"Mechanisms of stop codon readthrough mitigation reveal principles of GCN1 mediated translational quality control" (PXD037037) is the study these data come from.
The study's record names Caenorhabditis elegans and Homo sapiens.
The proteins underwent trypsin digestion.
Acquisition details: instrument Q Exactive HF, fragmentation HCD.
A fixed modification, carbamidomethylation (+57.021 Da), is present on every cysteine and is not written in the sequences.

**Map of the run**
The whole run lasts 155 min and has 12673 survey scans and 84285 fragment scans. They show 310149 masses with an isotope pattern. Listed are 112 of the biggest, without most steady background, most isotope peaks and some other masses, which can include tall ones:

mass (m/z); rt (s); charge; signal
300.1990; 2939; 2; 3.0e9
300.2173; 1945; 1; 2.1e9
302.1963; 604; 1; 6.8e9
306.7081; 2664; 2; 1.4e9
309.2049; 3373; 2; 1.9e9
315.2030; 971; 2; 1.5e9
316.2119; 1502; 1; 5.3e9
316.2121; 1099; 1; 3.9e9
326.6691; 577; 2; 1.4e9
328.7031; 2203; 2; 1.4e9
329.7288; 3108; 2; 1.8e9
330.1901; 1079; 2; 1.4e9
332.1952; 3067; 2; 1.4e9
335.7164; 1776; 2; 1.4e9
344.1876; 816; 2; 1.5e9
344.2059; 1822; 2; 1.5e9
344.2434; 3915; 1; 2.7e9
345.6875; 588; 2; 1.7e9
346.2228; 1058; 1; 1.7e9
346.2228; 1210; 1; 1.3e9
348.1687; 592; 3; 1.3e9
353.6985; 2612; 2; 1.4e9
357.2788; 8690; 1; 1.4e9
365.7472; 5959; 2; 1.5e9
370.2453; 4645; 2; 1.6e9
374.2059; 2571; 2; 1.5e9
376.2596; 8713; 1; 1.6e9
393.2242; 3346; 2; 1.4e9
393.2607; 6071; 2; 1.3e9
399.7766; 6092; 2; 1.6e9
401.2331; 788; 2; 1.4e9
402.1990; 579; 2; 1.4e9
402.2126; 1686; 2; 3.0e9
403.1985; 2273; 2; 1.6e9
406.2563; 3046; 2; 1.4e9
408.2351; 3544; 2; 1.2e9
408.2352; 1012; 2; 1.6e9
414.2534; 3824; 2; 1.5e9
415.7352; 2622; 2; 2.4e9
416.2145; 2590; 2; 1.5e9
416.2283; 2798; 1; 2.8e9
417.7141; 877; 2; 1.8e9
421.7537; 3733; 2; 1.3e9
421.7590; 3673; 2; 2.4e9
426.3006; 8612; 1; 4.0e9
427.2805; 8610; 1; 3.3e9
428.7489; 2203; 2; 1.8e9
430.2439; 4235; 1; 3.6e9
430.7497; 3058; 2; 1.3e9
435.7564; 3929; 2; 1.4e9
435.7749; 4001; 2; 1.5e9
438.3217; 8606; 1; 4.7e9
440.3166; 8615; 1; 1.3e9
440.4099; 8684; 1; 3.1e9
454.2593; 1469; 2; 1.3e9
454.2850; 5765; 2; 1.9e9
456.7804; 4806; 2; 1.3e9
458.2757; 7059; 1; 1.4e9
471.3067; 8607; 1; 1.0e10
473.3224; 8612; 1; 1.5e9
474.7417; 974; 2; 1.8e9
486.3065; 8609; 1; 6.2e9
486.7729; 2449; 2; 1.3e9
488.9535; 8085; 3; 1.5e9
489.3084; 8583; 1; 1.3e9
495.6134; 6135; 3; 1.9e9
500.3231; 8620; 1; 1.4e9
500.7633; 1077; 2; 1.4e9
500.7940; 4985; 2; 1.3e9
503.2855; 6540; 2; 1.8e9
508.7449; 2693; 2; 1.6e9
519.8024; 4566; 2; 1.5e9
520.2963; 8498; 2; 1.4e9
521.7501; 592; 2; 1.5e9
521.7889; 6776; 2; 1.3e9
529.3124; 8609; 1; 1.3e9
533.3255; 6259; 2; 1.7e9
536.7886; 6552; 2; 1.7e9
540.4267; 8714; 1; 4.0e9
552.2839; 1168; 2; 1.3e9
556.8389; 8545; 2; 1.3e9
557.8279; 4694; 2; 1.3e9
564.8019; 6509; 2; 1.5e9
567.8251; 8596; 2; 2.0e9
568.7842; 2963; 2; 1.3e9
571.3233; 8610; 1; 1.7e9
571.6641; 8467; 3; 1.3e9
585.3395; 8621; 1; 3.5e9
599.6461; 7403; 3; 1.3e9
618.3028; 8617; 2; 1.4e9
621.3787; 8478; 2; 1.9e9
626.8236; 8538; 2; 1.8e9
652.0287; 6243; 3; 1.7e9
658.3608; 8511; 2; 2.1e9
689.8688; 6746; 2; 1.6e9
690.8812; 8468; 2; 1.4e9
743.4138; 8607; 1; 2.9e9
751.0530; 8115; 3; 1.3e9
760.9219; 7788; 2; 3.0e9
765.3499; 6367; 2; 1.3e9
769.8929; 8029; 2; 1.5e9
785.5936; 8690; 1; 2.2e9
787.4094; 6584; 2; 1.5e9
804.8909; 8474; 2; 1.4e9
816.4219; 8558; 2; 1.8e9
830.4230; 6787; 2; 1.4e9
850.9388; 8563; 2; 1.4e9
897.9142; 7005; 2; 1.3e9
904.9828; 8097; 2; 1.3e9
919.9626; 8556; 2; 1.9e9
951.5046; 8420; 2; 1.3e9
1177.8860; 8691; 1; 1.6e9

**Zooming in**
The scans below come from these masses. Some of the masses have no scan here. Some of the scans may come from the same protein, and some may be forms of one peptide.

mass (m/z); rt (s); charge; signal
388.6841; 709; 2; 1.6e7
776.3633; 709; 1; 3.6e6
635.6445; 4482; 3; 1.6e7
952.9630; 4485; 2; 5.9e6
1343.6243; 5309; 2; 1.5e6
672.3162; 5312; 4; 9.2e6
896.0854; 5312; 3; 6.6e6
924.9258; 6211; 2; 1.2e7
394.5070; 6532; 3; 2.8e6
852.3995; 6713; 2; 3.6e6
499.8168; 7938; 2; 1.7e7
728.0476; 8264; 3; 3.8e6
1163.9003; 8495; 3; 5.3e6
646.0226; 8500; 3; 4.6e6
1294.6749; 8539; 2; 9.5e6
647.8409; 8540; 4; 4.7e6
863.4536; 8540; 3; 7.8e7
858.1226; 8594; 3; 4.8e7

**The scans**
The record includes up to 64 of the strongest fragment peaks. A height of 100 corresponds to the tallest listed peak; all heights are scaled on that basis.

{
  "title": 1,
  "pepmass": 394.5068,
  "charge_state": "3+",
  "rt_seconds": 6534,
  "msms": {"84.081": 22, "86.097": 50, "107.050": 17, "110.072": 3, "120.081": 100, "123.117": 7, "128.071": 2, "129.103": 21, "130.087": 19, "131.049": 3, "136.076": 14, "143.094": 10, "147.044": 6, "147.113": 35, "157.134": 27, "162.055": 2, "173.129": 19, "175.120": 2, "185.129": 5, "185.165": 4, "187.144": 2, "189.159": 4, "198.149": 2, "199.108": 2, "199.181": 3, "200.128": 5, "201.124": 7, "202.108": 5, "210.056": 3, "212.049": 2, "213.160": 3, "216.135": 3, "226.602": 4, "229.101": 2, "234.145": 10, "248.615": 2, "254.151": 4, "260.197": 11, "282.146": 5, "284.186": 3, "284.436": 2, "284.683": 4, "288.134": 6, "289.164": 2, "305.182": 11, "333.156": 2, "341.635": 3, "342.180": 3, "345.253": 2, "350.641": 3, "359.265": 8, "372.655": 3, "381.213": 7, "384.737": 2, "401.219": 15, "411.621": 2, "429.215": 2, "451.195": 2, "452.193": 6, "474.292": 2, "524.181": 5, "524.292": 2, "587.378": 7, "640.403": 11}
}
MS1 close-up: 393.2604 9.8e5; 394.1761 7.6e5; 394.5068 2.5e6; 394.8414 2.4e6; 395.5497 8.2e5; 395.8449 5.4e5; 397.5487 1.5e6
Fragment assignments: no ion series assigned
Proposed sequence: no reliable match

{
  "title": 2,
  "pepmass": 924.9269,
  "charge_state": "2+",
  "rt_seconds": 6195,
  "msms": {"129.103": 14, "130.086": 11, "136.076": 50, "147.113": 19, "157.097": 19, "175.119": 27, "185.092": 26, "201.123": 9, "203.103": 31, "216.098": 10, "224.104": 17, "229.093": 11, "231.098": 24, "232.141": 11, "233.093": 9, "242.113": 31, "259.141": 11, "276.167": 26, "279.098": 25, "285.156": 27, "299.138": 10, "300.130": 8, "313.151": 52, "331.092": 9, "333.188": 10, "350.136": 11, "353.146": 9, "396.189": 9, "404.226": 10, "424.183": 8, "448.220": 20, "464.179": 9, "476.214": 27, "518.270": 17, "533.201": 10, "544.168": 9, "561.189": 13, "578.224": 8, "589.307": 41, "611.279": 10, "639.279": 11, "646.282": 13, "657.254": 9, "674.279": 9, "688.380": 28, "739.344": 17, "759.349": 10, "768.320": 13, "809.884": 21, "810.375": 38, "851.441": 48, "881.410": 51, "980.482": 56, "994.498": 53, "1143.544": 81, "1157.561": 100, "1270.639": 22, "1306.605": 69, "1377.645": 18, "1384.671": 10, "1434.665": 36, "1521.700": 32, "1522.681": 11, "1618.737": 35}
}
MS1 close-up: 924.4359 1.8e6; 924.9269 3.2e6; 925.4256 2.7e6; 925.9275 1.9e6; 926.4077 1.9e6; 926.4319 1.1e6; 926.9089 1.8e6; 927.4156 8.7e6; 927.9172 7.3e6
Fragment assignments:
175.119 y1 +R
232.141 y2 +G
333.188 y3 +T
404.226 y4 +A
518.270 y5 +N
589.307 y6 +A
688.380 y7 +V
851.441 y8 +Y
980.482 y9 +E
1143.544 y10 +Y
1306.605 y11 +Y
1377.645 y12 +A
1434.665 y13 +G
1521.700 y14 +S
809.884 y15(2+) +P
231.098 b2 +TE
203.103 a2
157.097 PS-CO internal
185.092 PS internal
216.098 SGA internal
224.104 PSG-H2O internal
242.113 PSG internal
285.156 VAN internal
313.151 PSGA internal
448.220 YVAN internal
476.214 PSGAY internal
639.279 PSGAYY internal
136.076 Imm-Y
Proposed sequence: TEPSGAYYEYVANATGR (confidence 99%)
Protein: Proteasome subunit alpha type-7 (pas-4, Q95005)

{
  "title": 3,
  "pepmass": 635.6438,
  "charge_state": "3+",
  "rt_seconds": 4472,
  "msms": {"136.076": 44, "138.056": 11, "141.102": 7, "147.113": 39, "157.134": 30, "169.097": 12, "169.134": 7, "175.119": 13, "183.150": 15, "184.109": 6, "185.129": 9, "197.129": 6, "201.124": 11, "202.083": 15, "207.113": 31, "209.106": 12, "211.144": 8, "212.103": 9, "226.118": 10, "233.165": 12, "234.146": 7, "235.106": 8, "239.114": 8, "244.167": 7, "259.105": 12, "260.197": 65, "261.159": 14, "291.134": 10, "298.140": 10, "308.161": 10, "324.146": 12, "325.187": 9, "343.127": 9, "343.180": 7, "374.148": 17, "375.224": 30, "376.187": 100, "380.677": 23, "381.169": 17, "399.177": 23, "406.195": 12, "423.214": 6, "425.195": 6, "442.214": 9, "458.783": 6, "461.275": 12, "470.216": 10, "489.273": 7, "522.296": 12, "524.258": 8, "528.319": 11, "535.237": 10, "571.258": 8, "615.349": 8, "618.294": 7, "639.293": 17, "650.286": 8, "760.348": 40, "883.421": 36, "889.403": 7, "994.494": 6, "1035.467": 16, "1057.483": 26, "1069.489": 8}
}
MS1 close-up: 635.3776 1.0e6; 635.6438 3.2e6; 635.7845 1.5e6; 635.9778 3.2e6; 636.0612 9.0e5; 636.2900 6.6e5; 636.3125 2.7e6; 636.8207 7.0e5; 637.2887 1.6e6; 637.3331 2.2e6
Fragment assignments:
147.113 y1 +K
406.195 y4 +SGD
535.237 y5 +E
760.348 y7 +PQ
380.677 y7(2+)
1057.483 y10 +PAE
212.103 b2 +NP
325.187 b3 +I
571.258 y11-NH3(2+)
639.293 y12-H2O(2+)
308.161 b3-NH3
184.109 a2
298.140 PAE internal
423.214 VWH internal
425.195 WHT internal
524.258 VWHT internal
Proposed sequence: NPIVWHTPAEPQESGDK (confidence 99%)
Protein: Signal peptidase complex subunit 1 (spcs-1, O44953)

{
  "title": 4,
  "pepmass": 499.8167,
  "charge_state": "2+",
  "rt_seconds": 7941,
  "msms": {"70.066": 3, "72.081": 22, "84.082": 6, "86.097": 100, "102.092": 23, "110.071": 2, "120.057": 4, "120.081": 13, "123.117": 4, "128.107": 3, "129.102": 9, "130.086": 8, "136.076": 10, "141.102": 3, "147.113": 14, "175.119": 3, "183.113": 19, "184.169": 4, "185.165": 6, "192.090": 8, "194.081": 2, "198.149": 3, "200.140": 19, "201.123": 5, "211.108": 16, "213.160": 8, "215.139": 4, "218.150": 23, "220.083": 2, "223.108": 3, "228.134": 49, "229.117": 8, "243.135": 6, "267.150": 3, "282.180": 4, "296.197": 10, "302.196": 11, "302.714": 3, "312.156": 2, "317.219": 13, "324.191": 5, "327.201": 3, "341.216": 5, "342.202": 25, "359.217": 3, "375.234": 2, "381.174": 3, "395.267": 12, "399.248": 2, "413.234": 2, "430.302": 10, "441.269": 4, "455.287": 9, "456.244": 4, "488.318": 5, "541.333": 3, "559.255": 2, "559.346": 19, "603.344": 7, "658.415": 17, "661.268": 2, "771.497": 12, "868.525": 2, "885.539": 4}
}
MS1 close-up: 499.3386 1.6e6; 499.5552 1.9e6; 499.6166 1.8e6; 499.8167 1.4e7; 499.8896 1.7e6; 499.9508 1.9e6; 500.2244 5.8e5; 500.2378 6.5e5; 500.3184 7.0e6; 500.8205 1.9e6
Fragment assignments:
147.113 y1 +K
218.150 y2 +A
317.219 y3 +V
430.302 y4 +L
559.346 y5 +E
658.415 y6 +V
771.497 y7 +L
885.539 y8 +N
228.134 b2 +LN
341.216 b3 +L
129.102 y1-H2O
130.086 y1-NH3
201.123 y2-NH3
541.333 y5-H2O
211.108 b2-NH3
324.191 b3-NH3
200.140 a2
185.165 LV-CO internal
213.160 LV internal
215.139 EL-CO internal
229.117 VE internal
243.135 EL internal
327.201 NLV internal
342.202 LVE internal
441.269 VELV internal
455.287 LVEL internal
456.244 NLVE internal
72.081 Imm-V
84.082 Imm-K-NH3
86.097 Imm-L/I
Proposed sequence: LNLVELVAK (confidence 99%)
Protein: DUF1513 domain-containing protein (CELE_K09E2.3, Q21392)

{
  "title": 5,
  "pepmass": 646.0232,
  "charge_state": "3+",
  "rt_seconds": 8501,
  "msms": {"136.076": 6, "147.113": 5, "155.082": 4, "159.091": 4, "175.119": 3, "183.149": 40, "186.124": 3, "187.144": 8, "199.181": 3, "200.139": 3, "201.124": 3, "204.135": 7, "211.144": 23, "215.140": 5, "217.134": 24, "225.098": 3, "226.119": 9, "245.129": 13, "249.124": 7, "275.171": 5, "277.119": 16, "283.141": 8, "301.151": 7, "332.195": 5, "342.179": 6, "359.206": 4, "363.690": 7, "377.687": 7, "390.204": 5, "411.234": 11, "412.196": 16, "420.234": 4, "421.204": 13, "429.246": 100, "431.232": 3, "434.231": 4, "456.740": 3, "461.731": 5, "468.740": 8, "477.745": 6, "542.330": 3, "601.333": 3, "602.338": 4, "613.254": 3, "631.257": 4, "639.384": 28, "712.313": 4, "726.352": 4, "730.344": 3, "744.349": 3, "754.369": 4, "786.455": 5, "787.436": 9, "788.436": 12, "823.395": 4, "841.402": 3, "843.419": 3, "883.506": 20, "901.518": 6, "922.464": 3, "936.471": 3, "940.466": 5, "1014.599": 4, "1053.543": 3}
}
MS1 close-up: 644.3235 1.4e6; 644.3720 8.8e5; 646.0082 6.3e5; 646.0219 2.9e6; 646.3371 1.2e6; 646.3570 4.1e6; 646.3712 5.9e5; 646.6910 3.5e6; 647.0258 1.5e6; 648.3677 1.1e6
Fragment assignments:
147.113 y1 +K
204.135 y2 +G
275.171 y3 +A
332.195 y4 +G
429.246 y5 +P
542.330 y6 +I
639.384 y7 +P
786.455 y8 +F
883.506 y9 +P
211.144 b2 +LP
434.231 b7(2+)
477.745 b8(2+) +S
1053.543 b9 +V
186.124 y2-H2O
936.471 b8-H2O
468.740 b8-H2O(2+)
183.149 a2
155.082 PG internal
217.134 PF-CO internal
225.098 HS internal
226.119 PGA internal
245.129 PF internal
283.141 PGAG internal
342.179 PFP internal
431.232 PIGY internal
754.369 PIGYWH internal
136.076 Imm-Y
159.091 Imm-W
Proposed sequence: LPIGYWHSVPFPIPGAGK (confidence 99%)
Protein: DUF1513 domain-containing protein (CELE_K09E2.3, Q21392)

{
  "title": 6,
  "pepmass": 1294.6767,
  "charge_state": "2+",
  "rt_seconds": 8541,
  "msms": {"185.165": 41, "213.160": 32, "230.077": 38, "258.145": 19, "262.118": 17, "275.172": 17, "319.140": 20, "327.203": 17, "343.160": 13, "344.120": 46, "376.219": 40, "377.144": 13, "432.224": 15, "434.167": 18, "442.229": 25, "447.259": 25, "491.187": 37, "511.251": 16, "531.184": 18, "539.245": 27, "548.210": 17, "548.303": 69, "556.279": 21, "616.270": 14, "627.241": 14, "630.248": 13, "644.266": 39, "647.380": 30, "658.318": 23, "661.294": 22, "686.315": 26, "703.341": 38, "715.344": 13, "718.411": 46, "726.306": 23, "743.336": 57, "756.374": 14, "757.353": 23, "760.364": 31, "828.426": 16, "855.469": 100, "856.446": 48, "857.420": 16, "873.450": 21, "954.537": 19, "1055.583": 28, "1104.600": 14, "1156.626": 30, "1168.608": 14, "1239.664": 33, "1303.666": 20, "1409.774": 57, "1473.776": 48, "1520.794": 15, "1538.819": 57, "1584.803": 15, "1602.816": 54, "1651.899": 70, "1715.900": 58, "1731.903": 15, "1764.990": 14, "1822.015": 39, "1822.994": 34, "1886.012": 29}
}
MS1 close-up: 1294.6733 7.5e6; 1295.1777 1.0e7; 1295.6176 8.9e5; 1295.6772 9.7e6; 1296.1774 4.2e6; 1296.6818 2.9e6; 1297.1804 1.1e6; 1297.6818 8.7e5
Fragment assignments:
275.172 y2 +QK
376.219 y3 +T
447.259 y4 +A
548.303 y5 +T
718.411 y7 +AV
855.469 y8 +H
954.537 y9 +V
1055.583 y10 +T
1156.626 y11 +T
1303.666 y12 +M[Oxidation]
1473.776 y14 +GL
1602.816 y15 +E
1715.900 y16 +I
1886.012 y18 +GI
213.160 b2 +VI
327.203 b3 +N
442.229 b4 +D
556.279 b5 +N
703.341 b6 +F
760.364 b7 +G
873.450 b8 +I
258.145 y2-NH3
1239.664 y12-CH4SO
1409.774 y14-CH4SO
1538.819 y15-CH4SO
1584.803 y15-H2O
1651.899 y16-CH4SO
1764.990 y17-CH4SO
1822.015 y18-CH4SO
539.245 b5-NH3
686.315 b6-NH3
743.336 b7-NH3
185.165 a2
230.077 ND internal
262.118 NF internal
319.140 NFG internal
343.160 IND internal
344.120 NDN internal
377.144 DNF internal
432.224 NFGI internal
434.167 DNFG internal
491.187 NDNF internal
Proposed sequence: VINDNFGIIEGLM[Oxidation]TTVHAVTATQK (confidence 99%)
Protein: Glyceraldehyde-3-phosphate dehydrogenase 2 (gpd-2, P17329) (or a close relative)

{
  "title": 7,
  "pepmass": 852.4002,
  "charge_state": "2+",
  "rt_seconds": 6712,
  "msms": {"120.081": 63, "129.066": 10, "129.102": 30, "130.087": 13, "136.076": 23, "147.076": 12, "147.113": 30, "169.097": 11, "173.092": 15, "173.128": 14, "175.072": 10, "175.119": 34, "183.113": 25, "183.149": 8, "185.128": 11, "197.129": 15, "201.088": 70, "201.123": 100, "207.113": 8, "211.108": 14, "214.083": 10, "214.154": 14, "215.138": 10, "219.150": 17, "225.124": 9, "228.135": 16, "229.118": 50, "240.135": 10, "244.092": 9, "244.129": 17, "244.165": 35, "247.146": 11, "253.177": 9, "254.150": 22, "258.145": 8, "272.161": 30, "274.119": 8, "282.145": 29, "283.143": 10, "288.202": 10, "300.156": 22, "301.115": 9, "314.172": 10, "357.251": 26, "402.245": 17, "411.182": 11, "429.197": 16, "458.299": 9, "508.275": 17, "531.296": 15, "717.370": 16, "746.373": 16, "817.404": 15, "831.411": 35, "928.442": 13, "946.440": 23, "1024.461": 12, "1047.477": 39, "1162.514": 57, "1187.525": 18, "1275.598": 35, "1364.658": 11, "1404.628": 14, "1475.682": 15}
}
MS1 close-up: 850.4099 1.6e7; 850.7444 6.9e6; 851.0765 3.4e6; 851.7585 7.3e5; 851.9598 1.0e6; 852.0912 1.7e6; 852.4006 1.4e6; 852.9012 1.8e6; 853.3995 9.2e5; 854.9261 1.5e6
Fragment assignments:
175.119 y1 +R
288.202 y2 +I
402.245 y3 +N
531.296 y4 +E
717.370 y5 +W
831.411 y6 +N
946.440 y7 +D
1047.477 y8 +T
1162.514 y9 +D
1275.598 y10 +L
1404.628 y11 +E
1475.682 y12 +A
229.118 b2 +EV
300.156 b3 +A
429.197 b4 +E
211.108 b2-H2O
282.145 b3-H2O
411.182 b4-H2O
201.123 a2
272.161 a3
173.092 AE-CO internal
201.088 AE internal
228.135 NI internal
244.092 EN internal
314.172 AEL internal
Proposed sequence: EVAELDTDNWENIR (confidence 99%)
Protein: Cytochrome c oxidase assembly protein COX16 homolog, mitochondrial (cox-16, A0A1N7SYS3)

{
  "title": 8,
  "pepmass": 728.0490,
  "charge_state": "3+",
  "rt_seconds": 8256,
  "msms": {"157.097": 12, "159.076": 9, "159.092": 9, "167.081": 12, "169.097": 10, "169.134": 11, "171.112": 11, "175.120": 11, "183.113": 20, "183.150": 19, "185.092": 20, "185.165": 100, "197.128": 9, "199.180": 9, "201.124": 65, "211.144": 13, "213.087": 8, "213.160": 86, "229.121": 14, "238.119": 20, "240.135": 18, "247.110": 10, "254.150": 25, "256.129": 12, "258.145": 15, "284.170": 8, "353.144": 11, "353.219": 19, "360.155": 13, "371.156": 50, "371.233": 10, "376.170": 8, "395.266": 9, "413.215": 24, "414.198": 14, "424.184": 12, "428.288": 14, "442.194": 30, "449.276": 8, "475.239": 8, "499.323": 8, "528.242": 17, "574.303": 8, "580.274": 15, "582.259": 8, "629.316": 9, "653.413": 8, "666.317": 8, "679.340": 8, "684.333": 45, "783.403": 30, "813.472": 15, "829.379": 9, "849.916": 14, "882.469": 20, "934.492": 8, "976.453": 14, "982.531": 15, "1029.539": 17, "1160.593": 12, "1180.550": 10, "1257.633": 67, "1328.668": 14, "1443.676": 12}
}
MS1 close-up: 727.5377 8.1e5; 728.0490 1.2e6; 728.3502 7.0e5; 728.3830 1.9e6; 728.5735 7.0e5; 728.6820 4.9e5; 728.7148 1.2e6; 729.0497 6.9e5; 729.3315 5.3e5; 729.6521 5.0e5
Fragment assignments:
413.215 y3 +HEK
528.242 y4 +N[Deamidated]
684.333 y6 +GV
783.403 y7 +V
882.469 y8 +V
1029.539 y9 +F
1257.633 y11 +PM
629.316 y11(2+)
1328.668 y12 +A
849.916 y16(2+)
213.160 b2 +VI
258.145 y2-H2O
666.317 y6-H2O
395.266 b4-H2O
185.165 a2
157.097 VG internal
159.076 SA internal
167.081 PS-H2O internal
169.097 AP internal
183.113 IS-H2O internal
185.092 PS internal
201.124 IS internal
238.119 SAP-H2O internal
256.129 SAP internal
371.156 PSAD internal
376.170 PMF internal
442.194 PSADA internal
475.239 PMFV internal
574.303 PMFVV internal
Proposed sequence: VIISAPSADAPMFVVGVN[Deamidated]HEK (confidence 98%)
Protein: Glyceraldehyde-3-phosphate dehydrogenase 2 (gpd-2, P17329) (or a close relative)

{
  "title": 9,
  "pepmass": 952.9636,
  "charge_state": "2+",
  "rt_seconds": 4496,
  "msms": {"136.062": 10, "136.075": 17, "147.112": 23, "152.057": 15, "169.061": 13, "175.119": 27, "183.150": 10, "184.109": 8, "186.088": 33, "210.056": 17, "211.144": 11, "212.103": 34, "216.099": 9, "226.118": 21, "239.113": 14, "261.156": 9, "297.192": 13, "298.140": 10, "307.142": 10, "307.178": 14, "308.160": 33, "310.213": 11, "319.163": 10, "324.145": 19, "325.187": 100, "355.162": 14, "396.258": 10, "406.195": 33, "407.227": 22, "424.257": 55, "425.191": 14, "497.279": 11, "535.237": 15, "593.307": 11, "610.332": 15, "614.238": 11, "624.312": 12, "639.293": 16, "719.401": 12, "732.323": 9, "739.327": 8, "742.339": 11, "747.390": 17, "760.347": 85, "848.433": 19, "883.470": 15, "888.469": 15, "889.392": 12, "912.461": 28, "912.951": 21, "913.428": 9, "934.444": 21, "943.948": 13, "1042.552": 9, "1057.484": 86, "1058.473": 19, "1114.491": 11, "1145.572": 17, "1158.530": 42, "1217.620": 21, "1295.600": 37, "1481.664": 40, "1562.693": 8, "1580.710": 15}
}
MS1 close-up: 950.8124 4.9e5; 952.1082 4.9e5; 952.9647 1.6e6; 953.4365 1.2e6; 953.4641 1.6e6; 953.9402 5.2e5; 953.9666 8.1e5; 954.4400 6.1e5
The same neutral mass as scan 3, at another charge and at about the same time. The peaks in common include that scan's b2, b3, y1, y4, y5, y7 and y10.
Fragment assignments:
147.112 y1 +K
319.163 y3 +GD
406.195 y4 +S
535.237 y5 +E
760.347 y7 +PQ
889.392 y8 +E
1057.484 y10 +PA
1158.530 y11 +T
1295.600 y12 +H
1481.664 y13 +W
212.103 b2 +NP
325.187 b3 +I
424.257 b4 +V
610.332 b5 +W
747.390 b6 +H
848.433 b7 +T
1145.572 b10 +PAE
742.339 y7-H2O
639.293 y12-H2O(2+)
732.323 y13-H2O(2+)
307.178 b3-H2O
308.160 b3-NH3
407.227 b4-NH3
593.307 b5-NH3
184.109 a2
297.192 a3
396.258 a4
719.401 a6
943.948 precursor-H2O(2+)
183.150 PI-CO internal
211.144 PI internal
226.118 PQ internal
239.113 HT internal
298.140 PAE internal
310.213 PIV internal
324.145 WH internal
355.162 EPQ internal
425.191 WHT internal
614.238 PQESGD internal
Proposed sequence: NPIVWHTPAEPQESGDK (confidence 99%)
Protein: Signal peptidase complex subunit 1 (spcs-1, O44953)

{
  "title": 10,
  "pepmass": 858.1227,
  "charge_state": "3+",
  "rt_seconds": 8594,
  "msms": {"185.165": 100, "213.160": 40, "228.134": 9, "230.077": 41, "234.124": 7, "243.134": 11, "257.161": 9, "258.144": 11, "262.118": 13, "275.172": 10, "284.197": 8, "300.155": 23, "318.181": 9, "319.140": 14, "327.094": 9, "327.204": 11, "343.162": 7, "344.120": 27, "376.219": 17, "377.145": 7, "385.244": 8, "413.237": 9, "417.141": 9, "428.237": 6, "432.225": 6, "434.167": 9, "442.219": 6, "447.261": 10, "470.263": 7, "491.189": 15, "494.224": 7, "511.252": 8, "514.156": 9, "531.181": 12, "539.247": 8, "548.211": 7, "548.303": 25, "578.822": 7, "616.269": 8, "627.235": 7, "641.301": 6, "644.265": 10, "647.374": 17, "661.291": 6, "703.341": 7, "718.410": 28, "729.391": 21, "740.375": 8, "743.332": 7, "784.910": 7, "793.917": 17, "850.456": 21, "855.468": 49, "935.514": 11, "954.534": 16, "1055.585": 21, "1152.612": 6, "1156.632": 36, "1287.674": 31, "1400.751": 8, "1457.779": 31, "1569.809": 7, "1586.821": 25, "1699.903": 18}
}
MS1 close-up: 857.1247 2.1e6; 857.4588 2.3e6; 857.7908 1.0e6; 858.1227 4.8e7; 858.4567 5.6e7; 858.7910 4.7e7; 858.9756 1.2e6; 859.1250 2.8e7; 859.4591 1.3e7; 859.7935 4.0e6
Compared with scan 6, this peptide measures about 15.99 Da lighter. Shared peaks include that scan's y3, y4, y5, y7, y8, y9, y10 and y11. Shifted by that mass: that scan's y12 to 1287.674, y14 to 1457.779, y15 to 1586.821, y16 to 1699.903.
Fragment assignments:
275.172 y2 +QK
376.219 y3 +T
447.261 y4 +A
548.303 y5 +T
647.374 y6 +V
718.410 y7 +A
855.468 y8 +H
428.237 y8(2+)
954.534 y9 +V
1055.585 y10 +T
1156.632 y11 +T
578.822 y11(2+)
1287.674 y12 +M
1400.751 y13 +L
1457.779 y14 +G
729.391 y14(2+)
1586.821 y15 +E
793.917 y15(2+)
1699.903 y16 +I
850.456 y16(2+)
935.514 y18(2+) +GI
213.160 b2 +VI
327.204 b3 +N
703.341 b6 +DNF
257.161 y2-H2O
258.144 y2-NH3
784.910 y15-H2O(2+)
539.247 b5-NH3
743.332 b7-NH3
185.165 a2
228.134 IN internal
230.077 ND internal
234.124 NF-CO internal
243.134 IE internal
262.118 NF internal
284.197 GII internal
300.155 IEG internal
318.181 FGI internal
319.140 NFG internal
343.162 IND internal
344.120 NDN internal
377.145 DNF internal
413.237 GIIE internal
432.225 NFGI internal
434.167 DNFG internal
491.189 NDNF internal
Proposed sequence: VINDNFGIIEGLMTTVHAVTATQK (confidence 99%)
Protein: Glyceraldehyde-3-phosphate dehydrogenase 2 (gpd-2, P17329) (or a close relative)

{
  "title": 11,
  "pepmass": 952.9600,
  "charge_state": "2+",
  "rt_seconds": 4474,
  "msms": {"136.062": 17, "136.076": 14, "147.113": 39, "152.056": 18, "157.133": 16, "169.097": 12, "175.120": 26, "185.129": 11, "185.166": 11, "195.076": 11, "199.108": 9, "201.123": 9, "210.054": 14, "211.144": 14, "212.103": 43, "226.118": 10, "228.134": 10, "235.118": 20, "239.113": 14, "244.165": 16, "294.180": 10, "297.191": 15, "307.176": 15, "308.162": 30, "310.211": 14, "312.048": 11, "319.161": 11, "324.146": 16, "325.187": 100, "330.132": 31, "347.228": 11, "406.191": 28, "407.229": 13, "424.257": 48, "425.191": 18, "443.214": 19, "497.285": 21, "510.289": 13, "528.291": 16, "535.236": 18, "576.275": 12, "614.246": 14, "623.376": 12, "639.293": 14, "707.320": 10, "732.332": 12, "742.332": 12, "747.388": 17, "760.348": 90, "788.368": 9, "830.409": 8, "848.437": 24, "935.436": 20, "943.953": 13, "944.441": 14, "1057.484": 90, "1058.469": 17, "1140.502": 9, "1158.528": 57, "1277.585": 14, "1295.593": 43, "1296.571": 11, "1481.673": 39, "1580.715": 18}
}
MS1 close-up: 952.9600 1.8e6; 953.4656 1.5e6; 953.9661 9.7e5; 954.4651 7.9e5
Same neutral mass as scan 3, in a different charge state and at about the same time. Shared peaks include scan 3's b2, b3, y1, y4, y5, y7 and y10.
Fragment assignments:
147.113 y1 +K
319.161 y3 +GD
406.191 y4 +S
535.236 y5 +E
760.348 y7 +PQ
1057.484 y10 +PAE
1158.528 y11 +T
1295.593 y12 +H
1481.673 y13 +W
1580.715 y14 +V
212.103 b2 +NP
325.187 b3 +I
424.257 b4 +V
747.388 b6 +WH
848.437 b7 +T
742.332 y7-H2O
1140.502 y11-H2O
1277.585 y12-H2O
639.293 y12-H2O(2+)
732.332 y13-H2O(2+)
195.076 b2-NH3
307.176 b3-H2O
308.162 b3-NH3
407.229 b4-NH3
297.191 a3
943.953 precursor-H2O(2+)
944.441 precursor-NH3(2+)
169.097 PA internal
199.108 TP internal
211.144 PI internal
226.118 PQ internal
239.113 HT internal
310.211 PIV internal
324.146 WH internal
425.191 WHT internal
614.246 PQESGD internal
Proposed sequence: NPIVWHTPAEPQESGDK (confidence 99%)
Protein: Signal peptidase complex subunit 1 (spcs-1, O44953)

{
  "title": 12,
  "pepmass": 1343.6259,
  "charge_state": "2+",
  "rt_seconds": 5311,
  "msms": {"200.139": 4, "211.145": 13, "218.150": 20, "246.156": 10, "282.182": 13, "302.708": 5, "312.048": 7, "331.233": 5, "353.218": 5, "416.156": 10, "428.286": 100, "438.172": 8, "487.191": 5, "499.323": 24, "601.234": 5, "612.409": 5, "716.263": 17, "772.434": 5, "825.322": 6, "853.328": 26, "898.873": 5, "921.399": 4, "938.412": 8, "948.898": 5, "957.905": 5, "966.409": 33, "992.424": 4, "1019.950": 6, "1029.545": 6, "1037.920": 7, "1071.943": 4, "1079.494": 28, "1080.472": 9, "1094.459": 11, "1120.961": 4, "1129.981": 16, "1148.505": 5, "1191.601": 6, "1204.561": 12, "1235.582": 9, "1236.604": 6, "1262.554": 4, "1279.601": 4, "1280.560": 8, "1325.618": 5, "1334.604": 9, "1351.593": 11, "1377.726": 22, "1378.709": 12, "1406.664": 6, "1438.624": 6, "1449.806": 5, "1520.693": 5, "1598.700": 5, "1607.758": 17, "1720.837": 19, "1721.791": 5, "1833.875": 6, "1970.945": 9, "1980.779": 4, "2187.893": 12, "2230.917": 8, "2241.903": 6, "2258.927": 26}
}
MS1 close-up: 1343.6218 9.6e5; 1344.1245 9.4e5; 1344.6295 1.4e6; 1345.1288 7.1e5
Fragment assignments:
218.150 y2 +AK
331.233 y3 +L
428.286 y4 +P
499.323 y5 +A
612.409 y6 +L
772.434 y7 +C
1406.664 y13
1520.693 y14 +N
1607.758 y15 +S
1720.837 y16 +I
1970.945 y18 +HI
1204.561 y22(2+)
416.156 b3 +YDH
487.191 b4 +A
601.234 b5 +N
716.263 b6 +D
853.328 b7 +H
966.409 b8 +I
1079.494 b9 +I
1280.560 b11 +SN
1351.593 b12 +A
1438.624 b13 +S
957.905 b17(2+)
1037.920 b18(2+) +C
2187.893 b19 +L
1094.459 b19(2+)
2258.927 b20 +A
1129.981 b20(2+)
200.139 y2-H2O
1148.505 b10-H2O
1262.554 b11-H2O
948.898 b17-H2O(2+)
2241.903 b20-NH3
1120.961 b20-H2O(2+)
825.322 a7
938.412 a8
1334.604 precursor-H2O(2+)
211.145 PL internal
282.182 LAP internal
353.218 APLA internal
438.172 DHAN internal
Proposed sequence: YDHANDHIISNASCTTNCLAPLAK (confidence 99%)
Protein: Glyceraldehyde-3-phosphate dehydrogenase 2 (gpd-2, P17329) (or a close relative)

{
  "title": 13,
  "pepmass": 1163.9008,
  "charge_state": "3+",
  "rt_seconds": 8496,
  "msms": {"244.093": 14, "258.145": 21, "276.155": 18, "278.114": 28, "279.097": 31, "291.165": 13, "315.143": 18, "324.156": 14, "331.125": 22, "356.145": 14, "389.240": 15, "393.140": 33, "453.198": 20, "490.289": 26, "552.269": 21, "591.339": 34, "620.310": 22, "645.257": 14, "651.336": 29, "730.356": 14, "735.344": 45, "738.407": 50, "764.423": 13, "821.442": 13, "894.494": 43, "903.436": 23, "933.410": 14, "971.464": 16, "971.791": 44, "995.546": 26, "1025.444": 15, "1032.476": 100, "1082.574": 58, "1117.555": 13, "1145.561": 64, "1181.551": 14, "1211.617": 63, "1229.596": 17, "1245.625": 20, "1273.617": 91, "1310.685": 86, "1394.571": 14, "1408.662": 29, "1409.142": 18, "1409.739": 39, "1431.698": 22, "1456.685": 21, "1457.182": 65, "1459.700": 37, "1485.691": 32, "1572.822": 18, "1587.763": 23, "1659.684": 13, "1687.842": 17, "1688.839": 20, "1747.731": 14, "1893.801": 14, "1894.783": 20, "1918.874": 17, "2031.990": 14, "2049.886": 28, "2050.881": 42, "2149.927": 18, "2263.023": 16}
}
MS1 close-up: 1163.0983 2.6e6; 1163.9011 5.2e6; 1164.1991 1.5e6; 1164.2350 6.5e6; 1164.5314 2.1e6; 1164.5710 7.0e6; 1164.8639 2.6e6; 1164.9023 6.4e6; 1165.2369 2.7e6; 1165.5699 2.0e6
Fragment assignments:
276.155 y2 +EK
389.240 y3 +I
490.289 y4 +T
591.339 y5 +T
738.407 y6 +F
894.494 y8 +GV
995.546 y9 +T
1082.574 y10 +S
1211.617 y11 +E
1310.685 y12 +V
1409.739 y13 +V
1572.822 y14 +Y
1687.842 y15 +D
620.310 b5
735.344 b6 +D
903.436 b8 +PA
1032.476 b9 +E
1145.561 b10 +I
1273.617 b11 +Q
1459.700 b12 +W
730.356 b12(2+)
1587.763 b14 +GA
258.145 y2-H2O
1245.625 a11
1431.698 a12
244.093 GAD internal
278.114 YN internal
279.097 DY internal
315.143 QW internal
331.125 SGAD internal
1688.839 y15 13C
Proposed sequence: VYNSRDPAEIQWGASGADYVVESTGVFTTIEK (confidence 99%)
Protein: Glyceraldehyde-3-phosphate dehydrogenase 2 (gpd-2, P17329) (or a close relative)

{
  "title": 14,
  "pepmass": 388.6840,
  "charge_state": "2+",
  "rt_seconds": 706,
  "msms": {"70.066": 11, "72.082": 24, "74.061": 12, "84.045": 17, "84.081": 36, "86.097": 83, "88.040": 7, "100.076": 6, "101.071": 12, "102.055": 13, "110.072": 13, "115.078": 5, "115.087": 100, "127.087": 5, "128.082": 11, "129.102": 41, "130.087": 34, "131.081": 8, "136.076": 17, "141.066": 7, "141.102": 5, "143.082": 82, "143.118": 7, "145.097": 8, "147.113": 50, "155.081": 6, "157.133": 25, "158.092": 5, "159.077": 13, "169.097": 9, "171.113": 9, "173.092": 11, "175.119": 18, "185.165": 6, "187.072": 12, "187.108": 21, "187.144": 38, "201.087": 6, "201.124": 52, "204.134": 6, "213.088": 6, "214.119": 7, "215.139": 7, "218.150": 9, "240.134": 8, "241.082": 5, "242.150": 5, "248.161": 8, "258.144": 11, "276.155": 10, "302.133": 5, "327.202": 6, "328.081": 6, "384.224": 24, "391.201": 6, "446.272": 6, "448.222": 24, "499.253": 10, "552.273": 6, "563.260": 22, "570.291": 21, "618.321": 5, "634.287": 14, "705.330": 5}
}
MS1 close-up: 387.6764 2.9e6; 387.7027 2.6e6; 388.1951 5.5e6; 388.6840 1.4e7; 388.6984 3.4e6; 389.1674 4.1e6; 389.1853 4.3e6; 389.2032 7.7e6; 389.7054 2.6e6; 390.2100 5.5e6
Fragment assignments:
147.113 y1 +K
391.201 y3 +PM[Oxidation]
448.222 y4 +G
634.287 y6 +AD
705.330 y7 +A
143.082 b2 +AA
214.119 b3 +A
129.102 y1-H2O
130.087 y1-NH3
327.202 y3-CH4SO
384.224 y4-CH4SO
499.253 y5-CH4SO
570.291 y6-CH4SO
115.087 a2
70.066 Imm-P
84.081 Imm-K-NH3
88.040 Imm-D
Proposed sequence: AAADGPM[Oxidation]K (confidence 99%)
Protein: Glyceraldehyde-3-phosphate dehydrogenase 2 (gpd-2, P17329) (or a close relative)

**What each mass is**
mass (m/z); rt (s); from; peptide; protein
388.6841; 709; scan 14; AAADGPM[Oxidation]K; gpd-2 (or a close relative)
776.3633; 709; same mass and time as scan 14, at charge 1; AAADGPM[Oxidation]K; gpd-2 (or a close relative)
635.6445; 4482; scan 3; NPIVWHTPAEPQESGDK; spcs-1
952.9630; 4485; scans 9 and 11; NPIVWHTPAEPQESGDK; spcs-1
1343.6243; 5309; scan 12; YDHANDHIISNASCTTNCLAPLAK; gpd-2 (or a close relative)
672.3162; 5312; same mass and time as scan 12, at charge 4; YDHANDHIISNASCTTNCLAPLAK; gpd-2 (or a close relative)
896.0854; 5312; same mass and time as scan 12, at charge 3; YDHANDHIISNASCTTNCLAPLAK; gpd-2 (or a close relative)
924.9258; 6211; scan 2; TEPSGAYYEYVANATGR; pas-4
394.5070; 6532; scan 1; unknown; -
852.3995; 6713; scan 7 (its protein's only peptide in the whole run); EVAELDTDNWENIR; cox-16 (rests on one peptide)
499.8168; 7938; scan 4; LNLVELVAK; DUF1513 domain-containing protein (Q21392)
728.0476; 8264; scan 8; VIISAPSADAPMFVVGVN[Deamidated]HEK; gpd-2 (or a close relative)
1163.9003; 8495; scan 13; VYNSRDPAEIQWGASGADYVVESTGVFTTIEK; gpd-2 (or a close relative)
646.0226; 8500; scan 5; LPIGYWHSVPFPIPGAGK; DUF1513 domain-containing protein (Q21392)
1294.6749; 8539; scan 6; VINDNFGIIEGLM[Oxidation]TTVHAVTATQK; gpd-2 (or a close relative)
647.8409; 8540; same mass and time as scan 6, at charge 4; VINDNFGIIEGLM[Oxidation]TTVHAVTATQK; gpd-2 (or a close relative)
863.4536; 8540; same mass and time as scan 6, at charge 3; VINDNFGIIEGLM[Oxidation]TTVHAVTATQK; gpd-2 (or a close relative)
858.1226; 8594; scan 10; VINDNFGIIEGLMTTVHAVTATQK; gpd-2 (or a close relative)

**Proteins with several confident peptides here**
- Scans 4 and 5: 2 peptides of DUF1513 domain-containing protein (CELE_K09E2.3, Q21392). These scans cover residues 154-180 of its 210 residues.
- Scans 6, 8, 10, 12, 13 and 14: 5 peptides of Glyceraldehyde-3-phosphate dehydrogenase 2 (gpd-2, P17329). These scans cover residues 81-112, 124-192 and 270-277 of its 341 residues. Each could also come from a close relative.